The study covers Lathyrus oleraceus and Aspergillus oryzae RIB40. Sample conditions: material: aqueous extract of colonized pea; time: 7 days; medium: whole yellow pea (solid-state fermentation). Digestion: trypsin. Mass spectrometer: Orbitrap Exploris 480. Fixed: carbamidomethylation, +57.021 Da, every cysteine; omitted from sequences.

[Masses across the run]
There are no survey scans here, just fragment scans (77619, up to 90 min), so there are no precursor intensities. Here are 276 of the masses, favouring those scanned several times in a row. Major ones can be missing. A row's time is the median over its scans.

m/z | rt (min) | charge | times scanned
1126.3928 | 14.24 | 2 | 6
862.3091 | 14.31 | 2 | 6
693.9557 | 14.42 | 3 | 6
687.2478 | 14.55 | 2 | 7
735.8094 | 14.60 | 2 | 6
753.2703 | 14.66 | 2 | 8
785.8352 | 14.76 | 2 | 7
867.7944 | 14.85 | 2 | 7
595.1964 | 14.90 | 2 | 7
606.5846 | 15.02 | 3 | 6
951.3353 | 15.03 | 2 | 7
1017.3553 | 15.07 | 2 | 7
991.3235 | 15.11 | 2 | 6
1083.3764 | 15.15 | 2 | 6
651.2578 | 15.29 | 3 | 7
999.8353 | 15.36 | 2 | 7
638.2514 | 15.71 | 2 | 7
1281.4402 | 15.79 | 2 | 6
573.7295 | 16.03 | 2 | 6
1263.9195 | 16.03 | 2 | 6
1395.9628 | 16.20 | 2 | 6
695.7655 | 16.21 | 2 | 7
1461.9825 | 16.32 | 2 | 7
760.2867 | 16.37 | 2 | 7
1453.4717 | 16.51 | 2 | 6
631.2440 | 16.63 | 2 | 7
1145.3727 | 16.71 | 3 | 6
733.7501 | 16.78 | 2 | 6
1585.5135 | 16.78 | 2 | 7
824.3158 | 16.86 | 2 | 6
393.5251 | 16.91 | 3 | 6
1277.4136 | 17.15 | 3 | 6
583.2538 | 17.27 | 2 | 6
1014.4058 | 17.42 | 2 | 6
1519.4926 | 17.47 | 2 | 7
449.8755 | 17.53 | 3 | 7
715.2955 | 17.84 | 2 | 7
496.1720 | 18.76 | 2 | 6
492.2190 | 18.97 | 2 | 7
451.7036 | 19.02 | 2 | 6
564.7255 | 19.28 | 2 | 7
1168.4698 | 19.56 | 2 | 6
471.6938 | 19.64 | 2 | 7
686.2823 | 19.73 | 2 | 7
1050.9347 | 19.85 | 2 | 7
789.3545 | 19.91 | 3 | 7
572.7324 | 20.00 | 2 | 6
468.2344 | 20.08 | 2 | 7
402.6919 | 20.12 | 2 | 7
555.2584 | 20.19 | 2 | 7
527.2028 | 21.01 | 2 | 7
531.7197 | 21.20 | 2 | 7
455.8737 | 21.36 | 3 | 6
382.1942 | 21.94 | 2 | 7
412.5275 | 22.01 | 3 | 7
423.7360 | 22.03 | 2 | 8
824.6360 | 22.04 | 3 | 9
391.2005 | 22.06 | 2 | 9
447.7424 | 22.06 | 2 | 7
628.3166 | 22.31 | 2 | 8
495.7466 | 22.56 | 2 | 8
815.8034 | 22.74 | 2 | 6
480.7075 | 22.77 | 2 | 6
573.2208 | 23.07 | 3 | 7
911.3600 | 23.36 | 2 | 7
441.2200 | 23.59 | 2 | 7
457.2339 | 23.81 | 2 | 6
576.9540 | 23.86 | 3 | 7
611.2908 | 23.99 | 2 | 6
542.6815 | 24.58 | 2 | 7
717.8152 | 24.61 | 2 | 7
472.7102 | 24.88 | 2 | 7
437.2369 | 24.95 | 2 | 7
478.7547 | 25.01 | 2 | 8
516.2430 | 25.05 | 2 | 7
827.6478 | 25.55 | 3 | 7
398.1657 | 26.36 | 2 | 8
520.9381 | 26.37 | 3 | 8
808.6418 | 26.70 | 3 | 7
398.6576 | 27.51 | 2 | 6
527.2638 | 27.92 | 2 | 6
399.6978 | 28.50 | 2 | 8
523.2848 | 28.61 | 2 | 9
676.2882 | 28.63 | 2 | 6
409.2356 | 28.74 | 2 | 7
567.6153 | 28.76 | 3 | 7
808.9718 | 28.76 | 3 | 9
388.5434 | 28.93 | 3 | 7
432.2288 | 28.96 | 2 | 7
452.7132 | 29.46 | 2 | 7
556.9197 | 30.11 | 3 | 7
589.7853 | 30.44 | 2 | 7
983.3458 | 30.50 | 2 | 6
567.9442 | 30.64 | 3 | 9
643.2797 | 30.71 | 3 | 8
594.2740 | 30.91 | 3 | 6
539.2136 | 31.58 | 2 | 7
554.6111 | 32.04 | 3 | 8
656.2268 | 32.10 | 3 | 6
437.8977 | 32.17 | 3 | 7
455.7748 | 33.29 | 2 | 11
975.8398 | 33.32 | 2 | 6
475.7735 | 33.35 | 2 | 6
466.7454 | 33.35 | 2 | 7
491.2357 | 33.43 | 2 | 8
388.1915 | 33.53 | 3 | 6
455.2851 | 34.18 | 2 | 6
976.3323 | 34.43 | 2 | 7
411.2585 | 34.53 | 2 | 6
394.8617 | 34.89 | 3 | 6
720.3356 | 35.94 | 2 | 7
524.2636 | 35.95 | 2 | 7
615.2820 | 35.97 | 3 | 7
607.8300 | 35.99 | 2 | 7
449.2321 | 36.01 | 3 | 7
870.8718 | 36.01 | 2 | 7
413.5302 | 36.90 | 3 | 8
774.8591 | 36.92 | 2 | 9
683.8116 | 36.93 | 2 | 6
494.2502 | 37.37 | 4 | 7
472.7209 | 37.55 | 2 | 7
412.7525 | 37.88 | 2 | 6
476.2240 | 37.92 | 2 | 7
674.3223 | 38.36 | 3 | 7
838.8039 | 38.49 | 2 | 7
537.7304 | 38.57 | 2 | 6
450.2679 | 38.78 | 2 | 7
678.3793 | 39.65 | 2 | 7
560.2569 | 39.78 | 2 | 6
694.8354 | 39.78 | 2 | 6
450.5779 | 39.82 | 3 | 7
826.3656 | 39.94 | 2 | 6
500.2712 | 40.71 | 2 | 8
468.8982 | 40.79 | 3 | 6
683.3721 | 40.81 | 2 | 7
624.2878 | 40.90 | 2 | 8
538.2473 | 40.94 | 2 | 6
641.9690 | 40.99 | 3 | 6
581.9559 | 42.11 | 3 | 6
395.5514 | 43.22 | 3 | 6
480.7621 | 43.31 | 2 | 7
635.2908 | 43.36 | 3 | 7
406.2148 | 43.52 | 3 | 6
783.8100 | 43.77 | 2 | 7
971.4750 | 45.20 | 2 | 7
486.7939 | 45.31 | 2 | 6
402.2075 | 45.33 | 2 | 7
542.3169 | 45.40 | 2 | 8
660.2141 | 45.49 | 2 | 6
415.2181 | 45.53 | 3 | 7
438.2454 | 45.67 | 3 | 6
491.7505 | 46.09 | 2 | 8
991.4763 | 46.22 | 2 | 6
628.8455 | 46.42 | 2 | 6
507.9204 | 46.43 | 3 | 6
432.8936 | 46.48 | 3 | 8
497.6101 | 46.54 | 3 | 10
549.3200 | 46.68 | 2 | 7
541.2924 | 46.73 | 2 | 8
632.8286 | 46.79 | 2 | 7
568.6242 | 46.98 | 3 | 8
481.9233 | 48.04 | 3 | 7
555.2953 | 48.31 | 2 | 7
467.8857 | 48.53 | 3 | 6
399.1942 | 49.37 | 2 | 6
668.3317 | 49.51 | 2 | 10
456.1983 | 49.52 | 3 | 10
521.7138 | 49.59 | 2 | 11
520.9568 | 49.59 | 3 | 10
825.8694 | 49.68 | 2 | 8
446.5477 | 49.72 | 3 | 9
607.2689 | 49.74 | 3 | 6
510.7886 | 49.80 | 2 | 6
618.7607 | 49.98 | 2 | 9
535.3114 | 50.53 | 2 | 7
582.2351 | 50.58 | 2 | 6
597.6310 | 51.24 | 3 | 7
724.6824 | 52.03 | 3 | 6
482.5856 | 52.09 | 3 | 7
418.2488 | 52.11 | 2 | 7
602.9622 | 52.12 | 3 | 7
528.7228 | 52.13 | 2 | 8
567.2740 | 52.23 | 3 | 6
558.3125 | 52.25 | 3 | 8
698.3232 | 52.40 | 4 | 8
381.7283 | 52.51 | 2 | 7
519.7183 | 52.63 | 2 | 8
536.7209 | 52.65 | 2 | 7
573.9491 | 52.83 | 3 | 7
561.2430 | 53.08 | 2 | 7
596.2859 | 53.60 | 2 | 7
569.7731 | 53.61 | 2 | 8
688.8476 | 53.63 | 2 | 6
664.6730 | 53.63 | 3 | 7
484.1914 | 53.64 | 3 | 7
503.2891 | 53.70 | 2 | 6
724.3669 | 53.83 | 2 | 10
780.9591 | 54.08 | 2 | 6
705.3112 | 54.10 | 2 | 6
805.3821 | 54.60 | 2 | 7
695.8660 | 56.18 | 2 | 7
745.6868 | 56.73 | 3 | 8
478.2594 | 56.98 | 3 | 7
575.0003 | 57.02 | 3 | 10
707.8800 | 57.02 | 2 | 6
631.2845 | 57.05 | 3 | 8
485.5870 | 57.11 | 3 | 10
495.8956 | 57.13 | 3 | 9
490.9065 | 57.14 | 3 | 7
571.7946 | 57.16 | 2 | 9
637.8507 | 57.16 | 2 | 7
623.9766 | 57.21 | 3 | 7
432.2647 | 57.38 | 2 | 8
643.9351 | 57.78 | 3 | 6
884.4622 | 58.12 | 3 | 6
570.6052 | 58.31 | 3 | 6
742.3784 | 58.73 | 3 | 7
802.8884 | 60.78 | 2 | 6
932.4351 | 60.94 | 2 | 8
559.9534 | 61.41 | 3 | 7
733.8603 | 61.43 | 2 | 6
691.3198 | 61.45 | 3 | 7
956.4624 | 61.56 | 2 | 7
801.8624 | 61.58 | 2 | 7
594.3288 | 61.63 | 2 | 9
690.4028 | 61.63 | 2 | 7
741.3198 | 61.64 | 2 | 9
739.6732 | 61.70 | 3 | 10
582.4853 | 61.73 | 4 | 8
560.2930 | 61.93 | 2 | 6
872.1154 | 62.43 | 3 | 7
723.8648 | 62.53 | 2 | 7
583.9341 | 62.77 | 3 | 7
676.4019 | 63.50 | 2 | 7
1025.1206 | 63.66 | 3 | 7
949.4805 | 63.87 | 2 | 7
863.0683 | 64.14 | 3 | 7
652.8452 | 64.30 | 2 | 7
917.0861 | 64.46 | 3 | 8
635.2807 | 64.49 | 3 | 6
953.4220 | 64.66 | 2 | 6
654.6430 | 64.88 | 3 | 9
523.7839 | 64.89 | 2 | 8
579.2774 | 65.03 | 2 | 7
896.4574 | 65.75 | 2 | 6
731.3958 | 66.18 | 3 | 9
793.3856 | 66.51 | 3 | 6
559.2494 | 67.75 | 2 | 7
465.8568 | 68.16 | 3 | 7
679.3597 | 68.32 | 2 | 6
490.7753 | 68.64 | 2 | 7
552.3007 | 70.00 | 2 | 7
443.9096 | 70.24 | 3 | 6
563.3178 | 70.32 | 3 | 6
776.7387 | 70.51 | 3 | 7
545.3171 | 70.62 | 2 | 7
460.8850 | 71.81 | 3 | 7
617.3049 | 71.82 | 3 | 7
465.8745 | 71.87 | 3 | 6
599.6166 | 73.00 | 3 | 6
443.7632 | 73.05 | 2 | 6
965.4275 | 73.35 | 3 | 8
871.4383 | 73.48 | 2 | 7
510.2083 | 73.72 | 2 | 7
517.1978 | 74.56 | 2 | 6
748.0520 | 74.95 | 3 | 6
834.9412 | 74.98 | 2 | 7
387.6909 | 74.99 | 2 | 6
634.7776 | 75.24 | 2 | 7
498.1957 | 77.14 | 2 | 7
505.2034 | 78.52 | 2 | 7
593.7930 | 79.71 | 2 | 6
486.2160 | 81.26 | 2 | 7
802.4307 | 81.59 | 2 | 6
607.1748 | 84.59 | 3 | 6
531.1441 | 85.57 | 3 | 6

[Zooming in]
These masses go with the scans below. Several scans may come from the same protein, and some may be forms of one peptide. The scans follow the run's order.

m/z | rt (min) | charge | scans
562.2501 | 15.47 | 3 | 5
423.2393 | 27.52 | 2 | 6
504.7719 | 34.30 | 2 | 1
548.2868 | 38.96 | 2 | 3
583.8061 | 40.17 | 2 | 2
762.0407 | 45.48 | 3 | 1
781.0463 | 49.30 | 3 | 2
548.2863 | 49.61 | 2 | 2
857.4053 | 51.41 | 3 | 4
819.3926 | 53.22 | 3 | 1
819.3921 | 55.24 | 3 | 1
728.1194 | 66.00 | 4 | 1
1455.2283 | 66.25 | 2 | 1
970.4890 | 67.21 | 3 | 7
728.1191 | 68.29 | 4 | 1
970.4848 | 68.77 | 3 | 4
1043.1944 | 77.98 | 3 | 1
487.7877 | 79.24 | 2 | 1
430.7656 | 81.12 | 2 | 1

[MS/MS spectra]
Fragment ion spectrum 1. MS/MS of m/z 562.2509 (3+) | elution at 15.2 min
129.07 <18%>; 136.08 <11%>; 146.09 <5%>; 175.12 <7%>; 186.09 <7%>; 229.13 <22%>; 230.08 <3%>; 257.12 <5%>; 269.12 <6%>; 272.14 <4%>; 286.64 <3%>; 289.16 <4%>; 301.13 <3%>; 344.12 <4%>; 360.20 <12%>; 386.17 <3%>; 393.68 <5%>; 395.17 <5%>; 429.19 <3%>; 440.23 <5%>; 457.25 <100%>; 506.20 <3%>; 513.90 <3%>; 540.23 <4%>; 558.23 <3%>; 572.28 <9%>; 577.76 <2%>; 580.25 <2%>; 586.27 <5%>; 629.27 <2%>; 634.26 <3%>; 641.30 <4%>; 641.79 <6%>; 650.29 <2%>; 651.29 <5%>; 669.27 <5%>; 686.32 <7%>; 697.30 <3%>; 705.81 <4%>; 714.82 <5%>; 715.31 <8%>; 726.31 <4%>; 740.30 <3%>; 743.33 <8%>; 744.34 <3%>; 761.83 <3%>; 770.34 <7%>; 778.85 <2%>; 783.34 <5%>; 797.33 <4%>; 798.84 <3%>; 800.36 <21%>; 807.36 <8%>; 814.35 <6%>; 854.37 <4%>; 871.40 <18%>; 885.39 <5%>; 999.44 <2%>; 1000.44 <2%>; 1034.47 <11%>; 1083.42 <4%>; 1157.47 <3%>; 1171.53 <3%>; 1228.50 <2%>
Marked peaks:
* 129.07 = b2
* 136.08 = imm(Y)
* 175.12 = y1
* 186.09 = int GQ
* 229.13 = y4++
* 230.08 = int ND
* 257.12 = b3
* 272.14 = y2-NH3
* 286.64 = y5++
* 289.16 = y2
* 301.13 = int HY
* 344.12 = int GGND
* 360.20 = y3
* 386.17 = b4
* 395.17 = int EQH
* 440.23 = y4-NH3
* 457.25 = y4
* 558.23 = int EQHY
* 572.28 = y5
* 577.76 = y11-NH3++
* 586.27 = y11++
* 634.26 = b6-NH3
* 641.30 = y12-H2O++
* 641.79 = y12-NH3++
* 650.29 = y12++
* 651.29 = b6
* 686.32 = y6
* 705.81 = y13-H2O++
* 714.82 = y13++
* 726.31 = y7-NH3
* 770.34 = y14-NH3++
* 778.85 = y14++
* 783.34 = y8-NH3
* 797.33 = b7-NH3
* 798.84 = y15-NH3++
* 800.36 = y8
* 807.36 = y15++
* 814.35 = b7
* 854.37 = y9-NH3
* 871.40 = y9
* 885.39 = b8
* 999.44 = b10
* 1000.44 = b10 isotope
* 1034.47 = y10
* 1171.53 = y11
* 1228.50 = b12
Best match: AGQEQHYAGGNDPANR
Match confidence: 99%
Alternative assignments: none
Protein: Alpha-amylase A type-3 (amy3, P0C1B4) (or a close relative)

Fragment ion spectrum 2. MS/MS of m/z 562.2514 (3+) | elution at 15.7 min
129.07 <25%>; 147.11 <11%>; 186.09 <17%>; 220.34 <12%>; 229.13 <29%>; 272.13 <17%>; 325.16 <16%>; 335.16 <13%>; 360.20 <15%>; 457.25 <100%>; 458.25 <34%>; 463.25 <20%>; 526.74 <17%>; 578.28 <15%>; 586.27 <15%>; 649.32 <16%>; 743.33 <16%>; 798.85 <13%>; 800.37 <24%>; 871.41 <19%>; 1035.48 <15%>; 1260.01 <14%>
Same precursor as scan 1 and at about the same time. Recurring here: that scan's b2, y3, y4, y4++, y8, y9 and y11++.
Marked peaks:
* 129.07 = b2
* 186.09 = int GQ
* 229.13 = y4++
* 272.13 = y2-NH3
* 335.16 = y6-NH3++
* 360.20 = y3
* 457.25 = y4
* 586.27 = y11++
* 743.33 = y7
* 798.85 = y15-NH3++
* 800.37 = y8
* 871.41 = y9
Best match: AGQEQHYAGGNDPANR
Match confidence: 90%
Alternative assignments: none
Protein: Alpha-amylase A type-3 (amy3, P0C1B4) (or a close relative)

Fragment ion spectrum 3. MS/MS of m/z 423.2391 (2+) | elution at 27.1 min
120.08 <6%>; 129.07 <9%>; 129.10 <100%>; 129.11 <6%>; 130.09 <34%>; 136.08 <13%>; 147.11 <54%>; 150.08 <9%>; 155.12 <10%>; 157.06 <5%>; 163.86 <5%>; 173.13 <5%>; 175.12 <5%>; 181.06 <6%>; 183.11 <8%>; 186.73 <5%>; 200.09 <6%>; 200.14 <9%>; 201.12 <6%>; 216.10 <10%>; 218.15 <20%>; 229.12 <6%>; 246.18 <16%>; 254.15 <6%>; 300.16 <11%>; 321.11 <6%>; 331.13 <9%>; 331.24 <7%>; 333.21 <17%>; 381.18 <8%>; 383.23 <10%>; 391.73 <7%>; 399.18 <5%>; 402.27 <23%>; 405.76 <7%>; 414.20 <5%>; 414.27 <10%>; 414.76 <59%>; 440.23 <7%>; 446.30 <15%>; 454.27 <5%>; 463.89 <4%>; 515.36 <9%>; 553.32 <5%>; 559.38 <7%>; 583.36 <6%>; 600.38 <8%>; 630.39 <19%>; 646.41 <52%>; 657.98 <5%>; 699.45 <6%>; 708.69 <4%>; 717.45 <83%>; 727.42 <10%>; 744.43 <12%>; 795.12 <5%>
Marked peaks:
* 129.10 = y1-H2O
* 130.09 = y1-NH3
* 147.11 = y1
* 200.14 = y2-H2O
* 201.12 = y2-NH3
* 216.10 = b2
* 218.15 = y2
* 300.16 = int DIA
* 331.13 = b3
* 331.24 = y3
* 402.27 = y4
* 414.20 = int NDIA
* 515.36 = y5
* 630.39 = y6
* 744.43 = y7
Best match: TNDIALAK
Match confidence: 99%
Alternative assignments: none
Protein: Alpha-amylase A type-3 (amy3, P0C1B4) (or a close relative)

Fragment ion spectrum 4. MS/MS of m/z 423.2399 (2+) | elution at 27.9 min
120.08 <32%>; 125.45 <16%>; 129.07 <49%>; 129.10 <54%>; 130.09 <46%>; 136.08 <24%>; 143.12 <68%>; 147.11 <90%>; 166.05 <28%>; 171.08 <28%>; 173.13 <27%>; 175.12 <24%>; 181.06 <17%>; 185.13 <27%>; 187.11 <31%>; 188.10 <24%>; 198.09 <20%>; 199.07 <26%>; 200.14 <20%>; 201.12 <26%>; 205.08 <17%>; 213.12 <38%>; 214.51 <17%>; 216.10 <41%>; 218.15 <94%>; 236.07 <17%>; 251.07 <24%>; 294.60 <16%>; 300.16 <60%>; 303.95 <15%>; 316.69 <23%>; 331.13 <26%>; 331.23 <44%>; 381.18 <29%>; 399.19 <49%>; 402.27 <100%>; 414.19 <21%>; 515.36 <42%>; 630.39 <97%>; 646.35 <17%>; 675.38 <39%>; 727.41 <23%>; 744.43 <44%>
The same precursor as scan 3. The peaks in common include scan 3's b3, y1, y2, y3, y4, y5, y6 and y7.
Marked peaks:
* 129.10 = y1-H2O
* 130.09 = y1-NH3
* 147.11 = y1
* 185.13 = int IA
* 188.10 = a2
* 198.09 = b2-H2O
* 199.07 = b2-NH3
* 200.14 = y2-H2O
* 201.12 = y2-NH3
* 216.10 = b2
* 218.15 = y2
* 300.16 = int DIA
* 331.13 = b3
* 331.23 = y3
* 402.27 = y4
* 515.36 = y5
* 630.39 = y6
* 727.41 = y7-NH3
* 744.43 = y7
Best match: TNDIALAK
Match confidence: 99%
Alternative assignments: none
Protein: Alpha-amylase A type-3 (amy3, P0C1B4) (or a close relative)

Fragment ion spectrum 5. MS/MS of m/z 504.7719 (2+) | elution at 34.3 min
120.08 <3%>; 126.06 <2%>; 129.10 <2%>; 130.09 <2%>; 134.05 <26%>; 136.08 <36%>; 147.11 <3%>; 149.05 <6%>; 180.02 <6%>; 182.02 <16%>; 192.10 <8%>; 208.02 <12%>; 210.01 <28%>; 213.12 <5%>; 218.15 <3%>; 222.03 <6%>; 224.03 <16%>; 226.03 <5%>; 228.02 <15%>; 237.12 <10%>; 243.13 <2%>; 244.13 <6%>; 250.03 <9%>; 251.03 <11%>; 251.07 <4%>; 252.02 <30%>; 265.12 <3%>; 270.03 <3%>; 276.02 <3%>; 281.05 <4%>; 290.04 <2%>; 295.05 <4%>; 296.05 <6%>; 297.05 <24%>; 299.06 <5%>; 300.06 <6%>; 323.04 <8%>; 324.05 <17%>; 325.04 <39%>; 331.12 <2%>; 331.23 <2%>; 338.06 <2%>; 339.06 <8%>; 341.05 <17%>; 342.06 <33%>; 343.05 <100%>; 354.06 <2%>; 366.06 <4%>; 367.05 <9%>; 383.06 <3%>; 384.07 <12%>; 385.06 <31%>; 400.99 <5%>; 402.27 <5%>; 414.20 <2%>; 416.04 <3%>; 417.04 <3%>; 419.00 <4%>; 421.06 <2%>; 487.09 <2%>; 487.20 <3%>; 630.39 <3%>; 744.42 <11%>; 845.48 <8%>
Relative to scan 4, the neutral mass is about 163.06 Da heavier. Shared peaks include that scan's y1, y2, y3, y4, y6 and y7.
Marked peaks:
* 129.10 = y1-H2O
* 130.09 = y1-NH3
* 136.08 = imm(Y)
* 147.11 = y1
* 218.15 = y2
* 237.12 = a2
* 265.12 = b2
* 331.23 = y3
* 402.27 = y4
* 630.39 = y6
* 744.42 = y7
* 845.48 = y8
Best match: YTNDIALAK
Match confidence: 90%
Alternative assignments: none
Protein: Alpha-amylase A type-3 (amy3, P0C1B4) (or a close relative)

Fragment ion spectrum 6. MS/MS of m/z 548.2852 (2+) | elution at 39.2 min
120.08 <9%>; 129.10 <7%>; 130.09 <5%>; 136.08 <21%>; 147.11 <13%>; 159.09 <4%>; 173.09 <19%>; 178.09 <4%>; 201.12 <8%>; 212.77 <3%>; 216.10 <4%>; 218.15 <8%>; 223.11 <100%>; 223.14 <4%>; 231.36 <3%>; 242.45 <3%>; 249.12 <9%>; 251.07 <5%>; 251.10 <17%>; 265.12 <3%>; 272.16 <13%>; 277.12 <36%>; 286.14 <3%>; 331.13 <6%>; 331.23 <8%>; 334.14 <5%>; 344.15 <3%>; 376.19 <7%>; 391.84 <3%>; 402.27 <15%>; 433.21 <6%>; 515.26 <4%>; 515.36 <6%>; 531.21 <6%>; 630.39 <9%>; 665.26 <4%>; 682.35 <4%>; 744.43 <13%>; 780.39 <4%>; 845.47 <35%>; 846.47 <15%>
Compared with scan 5, this peptide measures about 87.03 Da heavier. Recurring here: scan 5's y1, y2, y3, y4, y6, y7 and y8.
Marked peaks:
* 129.10 = y1-H2O
* 130.09 = y1-NH3
* 136.08 = imm(Y)
* 147.11 = y1
* 201.12 = y2-NH3
* 216.10 = int TN
* 218.15 = y2
* 223.11 = a2
* 251.10 = b2
* 265.12 = int YT
* 331.13 = int TND
* 331.23 = y3
* 334.14 = b3-H2O
* 402.27 = y4
* 515.36 = y5
* 630.39 = y6
* 744.43 = y7
* 845.47 = y8
Best match: SYTNDIALAK
Match confidence: 99%
Alternative assignments: none
Protein: Alpha-amylase A type-3 (amy3, P0C1B4) (or a close relative)

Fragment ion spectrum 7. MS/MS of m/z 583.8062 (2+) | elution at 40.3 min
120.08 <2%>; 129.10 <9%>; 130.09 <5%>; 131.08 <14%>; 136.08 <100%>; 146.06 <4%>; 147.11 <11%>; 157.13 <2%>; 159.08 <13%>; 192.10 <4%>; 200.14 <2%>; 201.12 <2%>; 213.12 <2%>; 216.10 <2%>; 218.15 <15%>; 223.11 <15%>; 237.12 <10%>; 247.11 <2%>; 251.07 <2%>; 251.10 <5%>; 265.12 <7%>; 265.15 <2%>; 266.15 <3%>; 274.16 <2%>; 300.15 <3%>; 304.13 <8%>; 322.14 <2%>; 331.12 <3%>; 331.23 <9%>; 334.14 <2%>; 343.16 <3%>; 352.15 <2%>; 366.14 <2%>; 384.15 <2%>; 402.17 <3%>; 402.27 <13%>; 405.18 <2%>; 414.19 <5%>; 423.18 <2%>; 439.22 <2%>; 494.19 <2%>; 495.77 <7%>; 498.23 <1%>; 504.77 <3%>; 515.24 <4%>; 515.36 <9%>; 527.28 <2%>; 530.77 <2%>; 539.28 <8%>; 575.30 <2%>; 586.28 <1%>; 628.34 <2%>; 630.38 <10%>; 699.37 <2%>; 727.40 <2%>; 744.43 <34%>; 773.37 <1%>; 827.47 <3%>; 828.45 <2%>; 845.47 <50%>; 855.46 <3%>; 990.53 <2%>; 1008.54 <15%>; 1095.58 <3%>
Against scan 6, this peptide measures about 71.04 Da heavier. The peaks in common include scan 6's y1, y2, y3, y4, y5, y6, y7 and y8. Shifted by that mass: scan 6's b2 to 322.14 (b3 here).
Marked peaks:
* 129.10 = y1-H2O
* 130.09 = y1-NH3
* 131.08 = a2
* 136.08 = imm(Y)
* 147.11 = y1
* 159.08 = b2
* 200.14 = y2-H2O
* 201.12 = y2-NH3
* 216.10 = int TN
* 218.15 = y2
* 223.11 = int SY-CO
* 251.10 = int SY
* 304.13 = b3-H2O
* 322.14 = b3
* 331.12 = int TND
* 331.23 = y3
* 334.14 = int SYT-H2O
* 343.16 = int NDI
* 352.15 = int SYT
* 402.27 = y4
* 405.18 = b4-H2O
* 423.18 = b4
* 494.19 = int YTND
* 495.77 = y9-H2O++
* 504.77 = y9++
* 515.36 = y5
* 539.28 = y10-H2O++
* 630.38 = y6
* 727.40 = y7-NH3
* 744.43 = y7
* 827.47 = y8-H2O
* 828.45 = y8-NH3
* 845.47 = y8
* 990.53 = y9-H2O
* 1008.54 = y9
* 1095.58 = y10
Best match: ASYTNDIALAK
Match confidence: 99%
Alternative assignments: none
Protein: Alpha-amylase A type-3 (amy3, P0C1B4) (or a close relative)

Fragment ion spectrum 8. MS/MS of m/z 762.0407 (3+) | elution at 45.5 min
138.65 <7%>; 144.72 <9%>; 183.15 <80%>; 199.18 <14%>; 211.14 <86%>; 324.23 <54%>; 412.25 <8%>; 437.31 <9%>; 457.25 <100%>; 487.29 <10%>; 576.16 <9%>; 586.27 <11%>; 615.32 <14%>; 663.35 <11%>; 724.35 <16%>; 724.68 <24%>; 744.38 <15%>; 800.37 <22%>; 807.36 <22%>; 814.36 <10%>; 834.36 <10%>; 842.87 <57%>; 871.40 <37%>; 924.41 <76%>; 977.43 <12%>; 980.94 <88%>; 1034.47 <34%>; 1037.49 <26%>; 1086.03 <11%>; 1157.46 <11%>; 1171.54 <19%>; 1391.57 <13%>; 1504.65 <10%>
Against scan 2, the neutral mass is about 599.37 Da heavier. Shared peaks include scan 2's y4, y8, y9 and y11++.
Marked peaks:
* 183.15 = a2
* 211.14 = b2
* 324.23 = b3
* 437.31 = b4
* 457.25 = y4
* 487.29 = int PIIY
* 586.27 = y11++
* 724.35 = y20+++
* 724.68 = y20+++ isotope
* 800.37 = y8
* 807.36 = y15++
* 834.36 = y16-NH3++
* 842.87 = y16++
* 871.40 = y9
* 924.41 = y17++
* 980.94 = y18++
* 1034.47 = y10
* 1037.49 = y19++
* 1086.03 = y20++
* 1171.54 = y11
Best match: IPIIYAGQEQHYAGGNDPANR
Match confidence: 99%
Alternative assignments: none
Protein: Alpha-amylase A type-3 (amy3, P0C1B4) (or a close relative)

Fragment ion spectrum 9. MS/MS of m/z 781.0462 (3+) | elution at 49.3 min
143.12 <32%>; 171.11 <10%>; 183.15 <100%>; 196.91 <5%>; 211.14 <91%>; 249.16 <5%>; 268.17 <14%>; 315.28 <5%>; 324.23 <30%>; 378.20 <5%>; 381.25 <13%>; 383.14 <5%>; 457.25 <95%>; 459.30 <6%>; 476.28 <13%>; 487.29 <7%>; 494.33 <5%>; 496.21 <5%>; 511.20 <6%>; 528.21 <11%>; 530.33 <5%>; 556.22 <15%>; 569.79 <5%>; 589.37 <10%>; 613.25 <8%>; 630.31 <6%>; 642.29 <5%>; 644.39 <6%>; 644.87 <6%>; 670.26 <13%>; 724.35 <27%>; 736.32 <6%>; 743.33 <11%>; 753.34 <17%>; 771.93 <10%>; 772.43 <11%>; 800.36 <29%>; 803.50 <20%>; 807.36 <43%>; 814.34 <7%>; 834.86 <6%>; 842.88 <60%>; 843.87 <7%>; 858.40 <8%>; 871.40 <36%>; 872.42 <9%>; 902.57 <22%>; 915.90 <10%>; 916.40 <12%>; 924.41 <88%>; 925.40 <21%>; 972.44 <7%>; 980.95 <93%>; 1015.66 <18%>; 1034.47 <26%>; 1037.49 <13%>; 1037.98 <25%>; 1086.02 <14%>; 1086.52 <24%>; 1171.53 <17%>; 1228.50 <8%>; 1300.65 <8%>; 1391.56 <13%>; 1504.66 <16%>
Against scan 8, this peptide measures about 57.02 Da heavier. Shared peaks include that scan's y11, y15++, y16++, y17++, y18++, y19++, y20++ and y20+++. Moved by the same mass: that scan's b2 to 268.17 (b3 here), b3 to 381.25 (b4 here), b4 to 494.33 (b5 here).
Marked peaks:
* 143.12 = a2
* 171.11 = b2
* 183.15 = int IP-CO
* 211.14 = int IP
* 268.17 = b3
* 324.23 = int IPI
* 381.25 = b4
* 457.25 = y4
* 487.29 = int PIIY
* 494.33 = b5
* 724.35 = y20+++
* 743.33 = y7
* 800.36 = y8
* 807.36 = y15++
* 842.88 = y16++
* 871.40 = y9
* 915.90 = y17-NH3++
* 916.40 = y17-NH3++ isotope
* 924.41 = y17++
* 972.44 = y18-NH3++
* 980.95 = y18++
* 1034.47 = y10
* 1037.49 = y19++
* 1086.02 = y20++
* 1171.53 = y11
Best match: GIPIIYAGQEQHYAGGNDPANR
Match confidence: 99%
Alternative assignments: none
Protein: Alpha-amylase A type-3 (amy3, P0C1B4) (or a close relative)

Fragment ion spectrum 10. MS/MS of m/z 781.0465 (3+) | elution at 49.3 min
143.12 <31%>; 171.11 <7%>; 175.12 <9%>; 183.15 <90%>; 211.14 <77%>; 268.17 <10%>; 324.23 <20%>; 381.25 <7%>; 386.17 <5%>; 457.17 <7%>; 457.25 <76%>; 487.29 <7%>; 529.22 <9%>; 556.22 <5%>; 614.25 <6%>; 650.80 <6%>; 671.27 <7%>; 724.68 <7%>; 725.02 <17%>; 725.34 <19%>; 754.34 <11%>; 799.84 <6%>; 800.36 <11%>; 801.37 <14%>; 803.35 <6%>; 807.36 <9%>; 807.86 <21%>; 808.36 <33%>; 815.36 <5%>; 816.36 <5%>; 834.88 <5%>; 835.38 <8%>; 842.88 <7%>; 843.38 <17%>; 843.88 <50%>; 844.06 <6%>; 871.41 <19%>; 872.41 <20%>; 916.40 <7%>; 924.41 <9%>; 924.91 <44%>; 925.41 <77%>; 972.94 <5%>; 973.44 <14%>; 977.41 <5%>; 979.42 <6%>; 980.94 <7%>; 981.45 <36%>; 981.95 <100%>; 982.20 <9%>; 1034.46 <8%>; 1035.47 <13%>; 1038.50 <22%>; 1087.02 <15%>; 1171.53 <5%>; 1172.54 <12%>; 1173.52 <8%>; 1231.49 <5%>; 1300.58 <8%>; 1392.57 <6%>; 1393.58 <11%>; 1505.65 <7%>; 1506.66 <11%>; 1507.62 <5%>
Same precursor as scan 9 and at about the same time. Shared peaks include scan 9's y8, y9, y10, y11, y15++, y16++, y17++ and y18++.
Marked peaks:
* 143.12 = a2
* 171.11 = b2
* 175.12 = y1
* 268.17 = b3
* 324.23 = int IPI
* 381.25 = b4
* 386.17 = int QEQ
* 457.25 = y4
* 487.29 = int PIIY
* 800.36 = y8
* 807.36 = y15++
* 842.88 = y16++
* 871.41 = y9
* 872.41 = y9 isotope
* 924.41 = y17++
* 980.94 = y18++
* 1034.46 = y10
* 1171.53 = y11
Best match: GIPIIYAGQEQHYAGGNDPANR
Match confidence: 99%
Alternative assignments: none
Protein: Alpha-amylase A type-3 (amy3, P0C1B4) (or a close relative)

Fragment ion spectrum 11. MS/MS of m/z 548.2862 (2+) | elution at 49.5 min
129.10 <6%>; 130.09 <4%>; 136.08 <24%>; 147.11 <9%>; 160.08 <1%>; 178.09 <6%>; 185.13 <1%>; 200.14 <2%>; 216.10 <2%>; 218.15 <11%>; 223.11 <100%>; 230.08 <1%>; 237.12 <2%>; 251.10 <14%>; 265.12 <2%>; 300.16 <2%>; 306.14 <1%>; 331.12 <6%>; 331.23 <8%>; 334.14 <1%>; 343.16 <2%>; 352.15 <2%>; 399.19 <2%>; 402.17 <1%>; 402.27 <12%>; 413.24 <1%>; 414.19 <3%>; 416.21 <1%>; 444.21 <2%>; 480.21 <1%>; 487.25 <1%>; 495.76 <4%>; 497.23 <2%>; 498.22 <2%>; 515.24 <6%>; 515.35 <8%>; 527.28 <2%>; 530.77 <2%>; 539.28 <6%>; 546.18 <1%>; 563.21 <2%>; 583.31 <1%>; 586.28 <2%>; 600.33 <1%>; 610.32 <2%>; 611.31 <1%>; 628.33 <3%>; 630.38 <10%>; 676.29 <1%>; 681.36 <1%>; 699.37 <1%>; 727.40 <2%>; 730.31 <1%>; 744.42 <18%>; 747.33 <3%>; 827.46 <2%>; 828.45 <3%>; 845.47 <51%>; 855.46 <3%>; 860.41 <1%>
Same precursor as scan 6, but 10 min later. Recurring here: scan 6's y1, y2, y3, y4, y5, y6, y7 and y8.
Marked peaks:
* 129.10 = y1-H2O
* 130.09 = y1-NH3
* 136.08 = imm(Y)
* 147.11 = y1
* 185.13 = int IA
* 200.14 = y2-H2O
* 216.10 = int TN
* 218.15 = y2
* 223.11 = a2
* 230.08 = int ND
* 237.12 = int YT-CO
* 251.10 = b2
* 265.12 = int YT
* 300.16 = int DIA
* 331.12 = int TND
* 331.23 = y3
* 334.14 = b3-H2O
* 343.16 = int NDI
* 352.15 = b3
* 402.27 = y4
* 413.24 = int DIAL
* 444.21 = int TNDI
* 495.76 = y9-H2O++
* 515.35 = y5
* 539.28 = prec-H2O++
* 563.21 = b5-H2O
* 630.38 = y6
* 676.29 = b6-H2O
* 727.40 = y7-NH3
* 744.42 = y7
* 747.33 = b7-H2O
* 827.46 = y8-H2O
* 828.45 = y8-NH3
* 845.47 = y8
* 860.41 = b8-H2O
Best match: SYTNDIALAK
Match confidence: 99%
Alternative assignments: none
Protein: Alpha-amylase A type-3 (amy3, P0C1B4) (or a close relative)

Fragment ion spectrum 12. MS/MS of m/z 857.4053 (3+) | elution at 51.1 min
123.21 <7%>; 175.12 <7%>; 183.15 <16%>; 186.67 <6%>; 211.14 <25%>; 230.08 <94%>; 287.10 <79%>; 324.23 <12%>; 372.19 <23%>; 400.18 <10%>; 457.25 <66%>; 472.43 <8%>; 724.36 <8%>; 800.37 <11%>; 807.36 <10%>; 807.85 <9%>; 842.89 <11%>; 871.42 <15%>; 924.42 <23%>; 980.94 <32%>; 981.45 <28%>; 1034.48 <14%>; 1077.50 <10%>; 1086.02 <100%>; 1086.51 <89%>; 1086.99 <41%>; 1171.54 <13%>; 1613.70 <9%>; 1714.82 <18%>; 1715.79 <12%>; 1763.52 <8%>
Relative to scan 10, the neutral mass is about 229.08 Da heavier. Recurring here: that scan's y8, y9, y10, y11, y15++, y16++, y17++ and y18++. Shifted by that mass: scan 10's b2 to 400.18 (b4 here).
Marked peaks:
* 175.12 = y1
* 183.15 = int IP-CO
* 211.14 = int IP
* 230.08 = b2
* 287.10 = b3
* 324.23 = int IPI
* 372.19 = a4
* 400.18 = b4
* 457.25 = y4
* 800.37 = y8
* 807.36 = y15++
* 842.89 = y16++
* 871.42 = y9
* 924.42 = y17++
* 980.94 = y18++
* 1034.48 = y10
* 1077.50 = y20-NH3++
* 1086.02 = y20++
* 1171.54 = y11
* 1613.70 = y15
Best match: NDGIPIIYAGQEQHYAGGNDPANR
Match confidence: 99%
Alternative assignments: none
Protein: Alpha-amylase A type-3 (amy3, P0C1B4) (or a close relative)

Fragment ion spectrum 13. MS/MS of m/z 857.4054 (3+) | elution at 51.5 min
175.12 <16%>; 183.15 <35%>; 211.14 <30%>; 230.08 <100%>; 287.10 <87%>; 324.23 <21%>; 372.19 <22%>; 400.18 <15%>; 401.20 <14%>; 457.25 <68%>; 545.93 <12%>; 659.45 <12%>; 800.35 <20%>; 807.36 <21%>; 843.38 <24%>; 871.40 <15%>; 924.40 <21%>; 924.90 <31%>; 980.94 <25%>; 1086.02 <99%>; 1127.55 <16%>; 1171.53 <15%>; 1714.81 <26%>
The same precursor as scan 12 and at about the same time. Recurring here: that scan's y4, y8, y9, y11, y15++, y17++, y18++ and y20++.
Marked peaks:
* 175.12 = y1
* 183.15 = int IP-CO
* 211.14 = int IP
* 230.08 = b2
* 287.10 = b3
* 324.23 = int IPI
* 372.19 = a4
* 400.18 = b4
* 457.25 = y4
* 800.35 = y8
* 807.36 = y15++
* 871.40 = y9
* 924.40 = y17++
* 924.90 = y17++ isotope
* 980.94 = y18++
* 1086.02 = y20++
* 1171.53 = y11
Best match: NDGIPIIYAGQEQHYAGGNDPANR
Match confidence: 90%
Alternative assignments: none
Protein: Alpha-amylase A type-3 (amy3, P0C1B4) (or a close relative)

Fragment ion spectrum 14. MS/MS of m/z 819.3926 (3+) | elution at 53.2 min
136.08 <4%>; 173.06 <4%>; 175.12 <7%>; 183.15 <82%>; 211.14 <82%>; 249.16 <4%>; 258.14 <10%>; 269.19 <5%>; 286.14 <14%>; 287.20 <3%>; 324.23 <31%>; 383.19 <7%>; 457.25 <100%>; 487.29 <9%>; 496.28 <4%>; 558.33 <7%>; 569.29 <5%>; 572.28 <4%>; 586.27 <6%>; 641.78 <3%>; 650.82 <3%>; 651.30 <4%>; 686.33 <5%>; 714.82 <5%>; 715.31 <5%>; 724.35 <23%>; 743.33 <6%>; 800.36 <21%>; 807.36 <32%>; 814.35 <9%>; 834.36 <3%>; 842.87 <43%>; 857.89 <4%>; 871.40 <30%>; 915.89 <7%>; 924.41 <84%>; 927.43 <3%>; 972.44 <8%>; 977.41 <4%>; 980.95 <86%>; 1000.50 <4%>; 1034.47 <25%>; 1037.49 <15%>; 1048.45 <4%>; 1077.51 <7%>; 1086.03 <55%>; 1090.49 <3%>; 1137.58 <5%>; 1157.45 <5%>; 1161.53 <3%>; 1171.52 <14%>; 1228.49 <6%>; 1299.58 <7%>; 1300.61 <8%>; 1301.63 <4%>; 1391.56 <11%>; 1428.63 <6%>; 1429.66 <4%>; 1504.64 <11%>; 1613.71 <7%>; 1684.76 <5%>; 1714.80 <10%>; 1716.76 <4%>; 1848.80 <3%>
Relative to scan 12, this peptide measures about 114.04 Da lighter. The peaks in common include that scan's y10, y11, y15, y15++, y16++, y17++, y18++ and y20++. Shifted by that mass: scan 12's b3 to 173.06 (b2 here), b4 to 286.14 (b3 here).
Marked peaks:
* 136.08 = imm(Y)
* 173.06 = b2
* 175.12 = y1
* 183.15 = int IP-CO
* 211.14 = int IP
* 258.14 = a3
* 286.14 = b3
* 324.23 = int IPI
* 383.19 = b4
* 457.25 = y4
* 487.29 = int PIIY
* 496.28 = b5
* 558.33 = int PIIYA
* 572.28 = y5
* 586.27 = y11++
* 641.78 = y12-NH3++
* 714.82 = y13++
* 724.35 = y20+++
* 800.36 = y8
* 807.36 = y15++
* 834.36 = y16-NH3++
* 842.87 = y16++
* 871.40 = y9
* 915.89 = y17-NH3++
* 924.41 = y17++
* 972.44 = y18-NH3++
* 980.95 = y18++
* 1034.47 = y10
* 1037.49 = y19++
* 1077.51 = y20-NH3++
* 1086.03 = y20++
* 1171.52 = y11
* 1299.58 = y12
* 1428.63 = y13
* 1613.71 = y15
Best match: DGIPIIYAGQEQHYAGGNDPANR
Match confidence: 99%
Alternative assignments: none
Protein: Alpha-amylase A type-3 (amy3, P0C1B4) (or a close relative)

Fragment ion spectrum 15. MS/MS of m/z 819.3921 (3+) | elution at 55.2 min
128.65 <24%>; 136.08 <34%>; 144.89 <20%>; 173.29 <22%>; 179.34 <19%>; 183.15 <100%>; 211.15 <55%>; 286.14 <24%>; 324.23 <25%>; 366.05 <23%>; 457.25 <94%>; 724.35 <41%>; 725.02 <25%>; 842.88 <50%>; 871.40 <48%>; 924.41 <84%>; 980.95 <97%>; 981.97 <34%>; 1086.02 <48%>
The same precursor as scan 14, but 2 min later. Recurring here: that scan's b3, y4, y9, y16++, y17++, y18++, y20++ and y20+++.
Marked peaks:
* 136.08 = imm(Y)
* 183.15 = int IP-CO
* 211.15 = int IP
* 286.14 = b3
* 324.23 = int IPI
* 457.25 = y4
* 724.35 = y20+++
* 842.88 = y16++
* 871.40 = y9
* 924.41 = y17++
* 980.95 = y18++
* 1086.02 = y20++
Best match: DGIPIIYAGQEQHYAGGNDPANR
Match confidence: 90%
Alternative assignments: none
Protein: Alpha-amylase A type-3 (amy3, P0C1B4) (or a close relative)

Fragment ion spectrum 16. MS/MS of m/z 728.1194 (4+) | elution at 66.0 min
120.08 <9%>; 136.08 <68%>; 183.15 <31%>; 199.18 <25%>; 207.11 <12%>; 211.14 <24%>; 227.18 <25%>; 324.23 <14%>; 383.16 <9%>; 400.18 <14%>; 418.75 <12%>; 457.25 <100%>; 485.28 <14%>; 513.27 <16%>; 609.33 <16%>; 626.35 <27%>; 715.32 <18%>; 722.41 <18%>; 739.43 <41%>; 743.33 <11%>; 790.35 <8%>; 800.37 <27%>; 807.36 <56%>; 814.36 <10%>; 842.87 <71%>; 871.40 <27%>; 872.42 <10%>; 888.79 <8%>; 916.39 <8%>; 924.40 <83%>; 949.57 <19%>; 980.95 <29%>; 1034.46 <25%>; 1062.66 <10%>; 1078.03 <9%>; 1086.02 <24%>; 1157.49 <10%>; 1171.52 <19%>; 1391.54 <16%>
Compared with scan 13, this peptide measures about 339.25 Da heavier. The peaks in common include scan 13's y4, y8, y9, y11, y15++, y17++, y18++ and y20++. Shifted by that mass: that scan's b3 to 626.35 (b6 here), b4 to 739.43 (b7 here).
Marked peaks:
* 136.08 = imm(Y)
* 183.15 = int IP-CO
* 199.18 = a2
* 211.14 = int IP
* 227.18 = b2
* 324.23 = int IPI
* 400.18 = int LNDG
* 457.25 = y4
* 609.33 = b6-NH3
* 626.35 = b6
* 722.41 = b7-NH3
* 739.43 = b7
* 800.37 = y8
* 807.36 = y15++
* 842.87 = y16++
* 871.40 = y9
* 924.40 = y17++
* 949.57 = b9
* 980.95 = y18++
* 1034.46 = y10
* 1062.66 = b10
* 1086.02 = y20++
* 1171.52 = y11
Best match: IILNDGIPIIYAGQEQHYAGGNDPANR
Match confidence: 99%
Alternative assignments: none
Protein: Alpha-amylase A type-3 (amy3, P0C1B4) (or a close relative)

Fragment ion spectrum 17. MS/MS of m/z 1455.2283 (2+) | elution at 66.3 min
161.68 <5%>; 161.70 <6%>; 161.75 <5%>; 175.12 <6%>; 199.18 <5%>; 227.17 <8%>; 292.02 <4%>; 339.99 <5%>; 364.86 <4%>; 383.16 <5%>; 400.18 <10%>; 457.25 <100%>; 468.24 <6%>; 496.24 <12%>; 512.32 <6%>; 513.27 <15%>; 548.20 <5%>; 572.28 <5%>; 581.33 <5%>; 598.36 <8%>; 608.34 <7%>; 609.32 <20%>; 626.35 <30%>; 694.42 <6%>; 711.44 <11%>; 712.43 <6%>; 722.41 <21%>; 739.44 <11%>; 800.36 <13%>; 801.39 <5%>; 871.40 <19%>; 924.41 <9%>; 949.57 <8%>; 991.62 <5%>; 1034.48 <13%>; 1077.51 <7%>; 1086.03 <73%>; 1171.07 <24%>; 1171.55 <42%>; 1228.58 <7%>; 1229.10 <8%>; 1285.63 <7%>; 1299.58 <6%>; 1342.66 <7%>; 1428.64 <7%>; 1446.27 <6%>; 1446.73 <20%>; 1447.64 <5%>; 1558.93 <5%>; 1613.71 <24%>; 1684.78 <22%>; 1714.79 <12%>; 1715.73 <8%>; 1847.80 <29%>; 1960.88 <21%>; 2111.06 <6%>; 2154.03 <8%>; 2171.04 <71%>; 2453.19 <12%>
Same neutral mass as scan 16, in a different charge state and at about the same time. The peaks in common include scan 16's b7, b9, y4, y8, y9, y10, y17++ and y20++.
Marked peaks:
* 175.12 = y1
* 199.18 = a2
* 227.17 = b2
* 400.18 = int LNDG
* 457.25 = y4
* 572.28 = y5
* 608.34 = b6-H2O
* 609.32 = b6-NH3
* 626.35 = b6
* 711.44 = a7
* 722.41 = b7-NH3
* 739.44 = b7
* 800.36 = y8
* 871.40 = y9
* 924.41 = y17++
* 949.57 = b9
* 1034.48 = y10
* 1077.51 = y20-NH3++
* 1086.03 = y20++
* 1171.07 = y22++
* 1228.58 = y23++
* 1285.63 = y24++
* 1299.58 = y12
* 1428.64 = y13
* 1446.73 = prec-NH3++
* 1613.71 = y15
* 1847.80 = y17
* 1960.88 = y18
* 2154.03 = y20-NH3
* 2171.04 = y20
* 2453.19 = b23
Best match: IILNDGIPIIYAGQEQHYAGGNDPANR
Match confidence: 99%
Alternative assignments: none
Protein: Alpha-amylase A type-3 (amy3, P0C1B4) (or a close relative)

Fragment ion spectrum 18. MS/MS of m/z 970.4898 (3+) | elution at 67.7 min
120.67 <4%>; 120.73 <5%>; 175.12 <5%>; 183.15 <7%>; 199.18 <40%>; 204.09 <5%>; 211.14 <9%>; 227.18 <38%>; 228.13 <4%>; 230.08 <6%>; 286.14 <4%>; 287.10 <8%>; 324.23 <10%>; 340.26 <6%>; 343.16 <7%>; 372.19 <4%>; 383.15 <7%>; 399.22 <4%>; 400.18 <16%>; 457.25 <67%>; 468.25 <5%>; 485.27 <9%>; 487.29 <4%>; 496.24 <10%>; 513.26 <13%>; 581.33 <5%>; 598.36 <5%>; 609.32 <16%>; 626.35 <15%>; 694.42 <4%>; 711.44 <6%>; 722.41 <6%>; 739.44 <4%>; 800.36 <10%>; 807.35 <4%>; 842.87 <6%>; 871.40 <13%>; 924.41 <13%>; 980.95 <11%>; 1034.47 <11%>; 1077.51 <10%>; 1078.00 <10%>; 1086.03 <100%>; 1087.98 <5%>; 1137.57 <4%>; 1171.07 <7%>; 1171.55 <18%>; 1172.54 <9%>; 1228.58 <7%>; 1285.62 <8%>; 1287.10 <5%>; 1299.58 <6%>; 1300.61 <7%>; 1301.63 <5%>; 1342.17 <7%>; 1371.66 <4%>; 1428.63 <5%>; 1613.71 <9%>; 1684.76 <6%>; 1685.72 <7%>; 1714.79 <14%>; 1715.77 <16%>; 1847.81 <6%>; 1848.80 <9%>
The same neutral mass as scan 16, in a different charge state, but 2 min later. The peaks in common include that scan's y8, y9, y10, y15++, y16++, y17++, y18++ and y20++.
Marked peaks:
* 175.12 = y1
* 183.15 = int IP-CO
* 199.18 = a2
* 211.14 = int IP
* 227.18 = b2
* 228.13 = int LN
* 230.08 = int ND
* 286.14 = int DGI
* 287.10 = int NDG
* 324.23 = int IPI
* 340.26 = b3
* 343.16 = int LND
* 400.18 = int LNDG
* 457.25 = y4
* 487.29 = int PIIY
* 598.36 = a6
* 609.32 = b6-NH3
* 626.35 = b6
* 711.44 = a7
* 722.41 = b7-NH3
* 739.44 = b7
* 800.36 = y8
* 807.35 = y15++
* 842.87 = y16++
* 871.40 = y9
* 924.41 = y17++
* 980.95 = y18++
* 1034.47 = y10
* 1077.51 = y20-NH3++
* 1086.03 = y20++
* 1171.07 = y22++
* 1228.58 = y23++
* 1285.62 = y24++
* 1299.58 = y12
* 1342.17 = y25++
* 1428.63 = y13
* 1613.71 = y15
* 1684.76 = y16
* 1847.81 = y17
* 1848.80 = y17 isotope
Best match: IILNDGIPIIYAGQEQHYAGGNDPANR
Match confidence: 99%
Alternative assignments: none
Protein: Alpha-amylase A type-3 (amy3, P0C1B4) (or a close relative)

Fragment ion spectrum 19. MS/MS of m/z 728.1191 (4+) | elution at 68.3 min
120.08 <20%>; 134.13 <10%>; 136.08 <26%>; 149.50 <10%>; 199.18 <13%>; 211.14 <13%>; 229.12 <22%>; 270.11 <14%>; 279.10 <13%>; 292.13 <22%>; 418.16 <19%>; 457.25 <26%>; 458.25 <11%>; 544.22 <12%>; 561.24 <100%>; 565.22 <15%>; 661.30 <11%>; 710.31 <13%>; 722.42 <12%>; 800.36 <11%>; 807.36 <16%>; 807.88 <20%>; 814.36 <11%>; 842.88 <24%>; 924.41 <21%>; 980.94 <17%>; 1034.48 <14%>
Same neutral mass as scan 18, in a different charge state. Shared peaks include that scan's y4, y8, y10, y15++, y16++ and y17++.
Marked peaks:
* 136.08 = imm(Y)
* 199.18 = a2
* 292.13 = int YAG
* 457.25 = y4
* 722.42 = b7-NH3
* 800.36 = y8
* 807.36 = y15++
* 842.88 = y16++
* 924.41 = y17++
* 1034.48 = y10
Best match: IILNDGIPIIYAGQEQHYAGGNDPANR
Match confidence: 90%
Alternative assignments: none
Protein: Alpha-amylase A type-3 (amy3, P0C1B4) (or a close relative)

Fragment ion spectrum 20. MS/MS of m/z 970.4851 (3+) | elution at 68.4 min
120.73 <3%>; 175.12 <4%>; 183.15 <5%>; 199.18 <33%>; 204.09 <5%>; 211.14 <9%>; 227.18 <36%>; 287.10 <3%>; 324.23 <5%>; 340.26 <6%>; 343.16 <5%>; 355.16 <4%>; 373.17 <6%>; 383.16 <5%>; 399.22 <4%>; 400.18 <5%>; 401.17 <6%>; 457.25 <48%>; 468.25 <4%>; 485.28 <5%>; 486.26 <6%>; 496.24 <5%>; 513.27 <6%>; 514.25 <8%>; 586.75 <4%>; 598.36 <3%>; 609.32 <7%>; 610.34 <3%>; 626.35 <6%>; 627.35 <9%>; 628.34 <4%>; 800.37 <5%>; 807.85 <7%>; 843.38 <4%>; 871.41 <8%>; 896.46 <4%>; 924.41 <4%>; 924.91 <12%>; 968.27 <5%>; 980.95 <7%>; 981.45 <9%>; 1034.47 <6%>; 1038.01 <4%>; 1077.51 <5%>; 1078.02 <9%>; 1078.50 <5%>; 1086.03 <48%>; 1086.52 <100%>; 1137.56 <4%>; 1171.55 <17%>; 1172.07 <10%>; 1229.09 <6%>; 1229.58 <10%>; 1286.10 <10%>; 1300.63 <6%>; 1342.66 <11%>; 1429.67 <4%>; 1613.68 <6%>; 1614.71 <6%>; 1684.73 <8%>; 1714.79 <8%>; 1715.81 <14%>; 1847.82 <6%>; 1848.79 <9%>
Same neutral mass as scan 17, in a different charge state, but 2 min later. Recurring here: that scan's y4, y8, y9, y10, y15, y17, y17++ and y20++.
Marked peaks:
* 175.12 = y1
* 199.18 = a2
* 227.18 = b2
* 287.10 = int NDG
* 340.26 = b3
* 343.16 = int LND
* 400.18 = int LNDG
* 457.25 = y4
* 598.36 = a6
* 609.32 = b6-NH3
* 626.35 = b6
* 800.37 = y8
* 871.41 = y9
* 924.41 = y17++
* 980.95 = y18++
* 981.45 = y18++ isotope
* 1034.47 = y10
* 1077.51 = y20-NH3++
* 1078.02 = y20-NH3++ isotope
* 1086.03 = y20++
* 1613.68 = y15
* 1684.73 = y16
* 1847.82 = y17
Best match: IILNDGIPIIYAGQEQHYAGGNDPANR
Match confidence: 99%
Alternative assignments: none
Protein: Alpha-amylase A type-3 (amy3, P0C1B4) (or a close relative)

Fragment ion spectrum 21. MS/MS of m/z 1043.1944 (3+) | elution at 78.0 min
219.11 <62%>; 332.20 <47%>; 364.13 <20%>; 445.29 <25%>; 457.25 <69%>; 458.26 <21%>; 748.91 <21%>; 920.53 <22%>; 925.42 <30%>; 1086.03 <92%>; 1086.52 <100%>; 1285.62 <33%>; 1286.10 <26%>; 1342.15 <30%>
Against scan 16, this peptide measures about 218.11 Da heavier. Shared peaks include that scan's y4 and y20++. Shifted by that mass: scan 16's b2 to 445.29 (b4 here).
Marked peaks:
* 219.11 = b2
* 332.20 = b3
* 445.29 = b4
* 457.25 = y4
* 1086.03 = y20++
* 1285.62 = y24++
* 1342.15 = y25++
Best match: AFIILNDGIPIIYAGQEQHYAGGNDPANR
Match confidence: 60%
Alternative assignments: something unlisted (40%)
Protein: Alpha-amylase A type-3 (amy3, P0C1B4) (or a close relative), if the peptide is right

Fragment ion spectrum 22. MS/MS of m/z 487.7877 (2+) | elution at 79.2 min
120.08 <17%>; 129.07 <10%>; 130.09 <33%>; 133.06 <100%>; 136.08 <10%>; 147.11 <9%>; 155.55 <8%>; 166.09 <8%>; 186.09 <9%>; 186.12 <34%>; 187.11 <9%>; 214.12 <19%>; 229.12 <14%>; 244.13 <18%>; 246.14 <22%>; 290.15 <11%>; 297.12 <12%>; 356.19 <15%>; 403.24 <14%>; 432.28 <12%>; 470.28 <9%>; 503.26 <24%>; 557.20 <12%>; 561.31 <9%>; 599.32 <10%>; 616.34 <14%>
Marked peaks:
* 120.08 = imm(F)
* 133.06 = y1
* 186.12 = a2
* 214.12 = b2
* 229.12 = y2-NH3
* 246.14 = y2
* 290.15 = int AAF
* 356.19 = b4
* 403.24 = int AAFI
* 503.26 = b5
* 599.32 = b6-NH3
* 616.34 = b6
Best match: NVAAFIILN
Match confidence: 99%
Alternative assignments: none
Protein: Alpha-amylase A type-3 (amy3, P0C1B4) (or a close relative)

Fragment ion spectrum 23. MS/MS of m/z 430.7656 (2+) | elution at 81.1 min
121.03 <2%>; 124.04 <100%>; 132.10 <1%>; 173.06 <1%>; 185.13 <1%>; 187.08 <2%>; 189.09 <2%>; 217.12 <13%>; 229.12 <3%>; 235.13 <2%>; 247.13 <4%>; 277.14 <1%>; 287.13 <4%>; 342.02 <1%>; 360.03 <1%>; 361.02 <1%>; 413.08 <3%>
Marked peaks:
* 132.10 = y1
Best match: NVAAFIIL
Match confidence: 40%
Alternative assignments: something unlisted (60%)
Protein: Alpha-amylase A type-3 (amy3, P0C1B4) (or a close relative), if the peptide is right

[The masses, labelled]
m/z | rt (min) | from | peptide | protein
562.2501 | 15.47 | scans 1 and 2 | AGQEQHYAGGNDPANR | amy3 (or a close relative)
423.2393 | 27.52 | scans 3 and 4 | TNDIALAK | amy3 (or a close relative)
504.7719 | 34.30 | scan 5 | YTNDIALAK | amy3 (or a close relative)
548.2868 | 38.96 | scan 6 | SYTNDIALAK | amy3 (or a close relative)
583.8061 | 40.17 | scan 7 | ASYTNDIALAK | amy3 (or a close relative)
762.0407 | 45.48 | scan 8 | IPIIYAGQEQHYAGGNDPANR | amy3 (or a close relative)
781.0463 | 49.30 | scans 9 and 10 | GIPIIYAGQEQHYAGGNDPANR | amy3 (or a close relative)
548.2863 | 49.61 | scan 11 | SYTNDIALAK | amy3 (or a close relative)
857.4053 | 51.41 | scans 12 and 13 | NDGIPIIYAGQEQHYAGGNDPANR | amy3 (or a close relative)
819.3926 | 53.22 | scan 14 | DGIPIIYAGQEQHYAGGNDPANR | amy3 (or a close relative)
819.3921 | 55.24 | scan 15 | DGIPIIYAGQEQHYAGGNDPANR | amy3 (or a close relative)
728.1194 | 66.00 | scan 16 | IILNDGIPIIYAGQEQHYAGGNDPANR | amy3 (or a close relative)
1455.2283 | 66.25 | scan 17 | IILNDGIPIIYAGQEQHYAGGNDPANR | amy3 (or a close relative)
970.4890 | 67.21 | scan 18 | IILNDGIPIIYAGQEQHYAGGNDPANR | amy3 (or a close relative)
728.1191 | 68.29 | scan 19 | IILNDGIPIIYAGQEQHYAGGNDPANR | amy3 (or a close relative)
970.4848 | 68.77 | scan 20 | IILNDGIPIIYAGQEQHYAGGNDPANR | amy3 (or a close relative)
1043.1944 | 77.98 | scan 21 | AFIILNDGIPIIYAGQEQHYAGGNDPANR (uncertain) | amy3 (or a close relative), if the peptide is right
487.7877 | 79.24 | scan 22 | NVAAFIILN | amy3 (or a close relative)
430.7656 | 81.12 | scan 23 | NVAAFIIL (only a guess) | amy3 (or a close relative), if the peptide is right

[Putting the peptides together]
- Scans 1, 2, 3, 4, 5, 6, 7, 8, 9, 10, 11, 12, 13, 14, 15, 16, 17, 18, 19, 20 and 22: 11 peptides of Alpha-amylase A type-3 (amy3, P0C1B4). These scans cover residues 323-365 of its 499 residues. Each could also come from a close relative. Scans 21 and 23 may belong here too.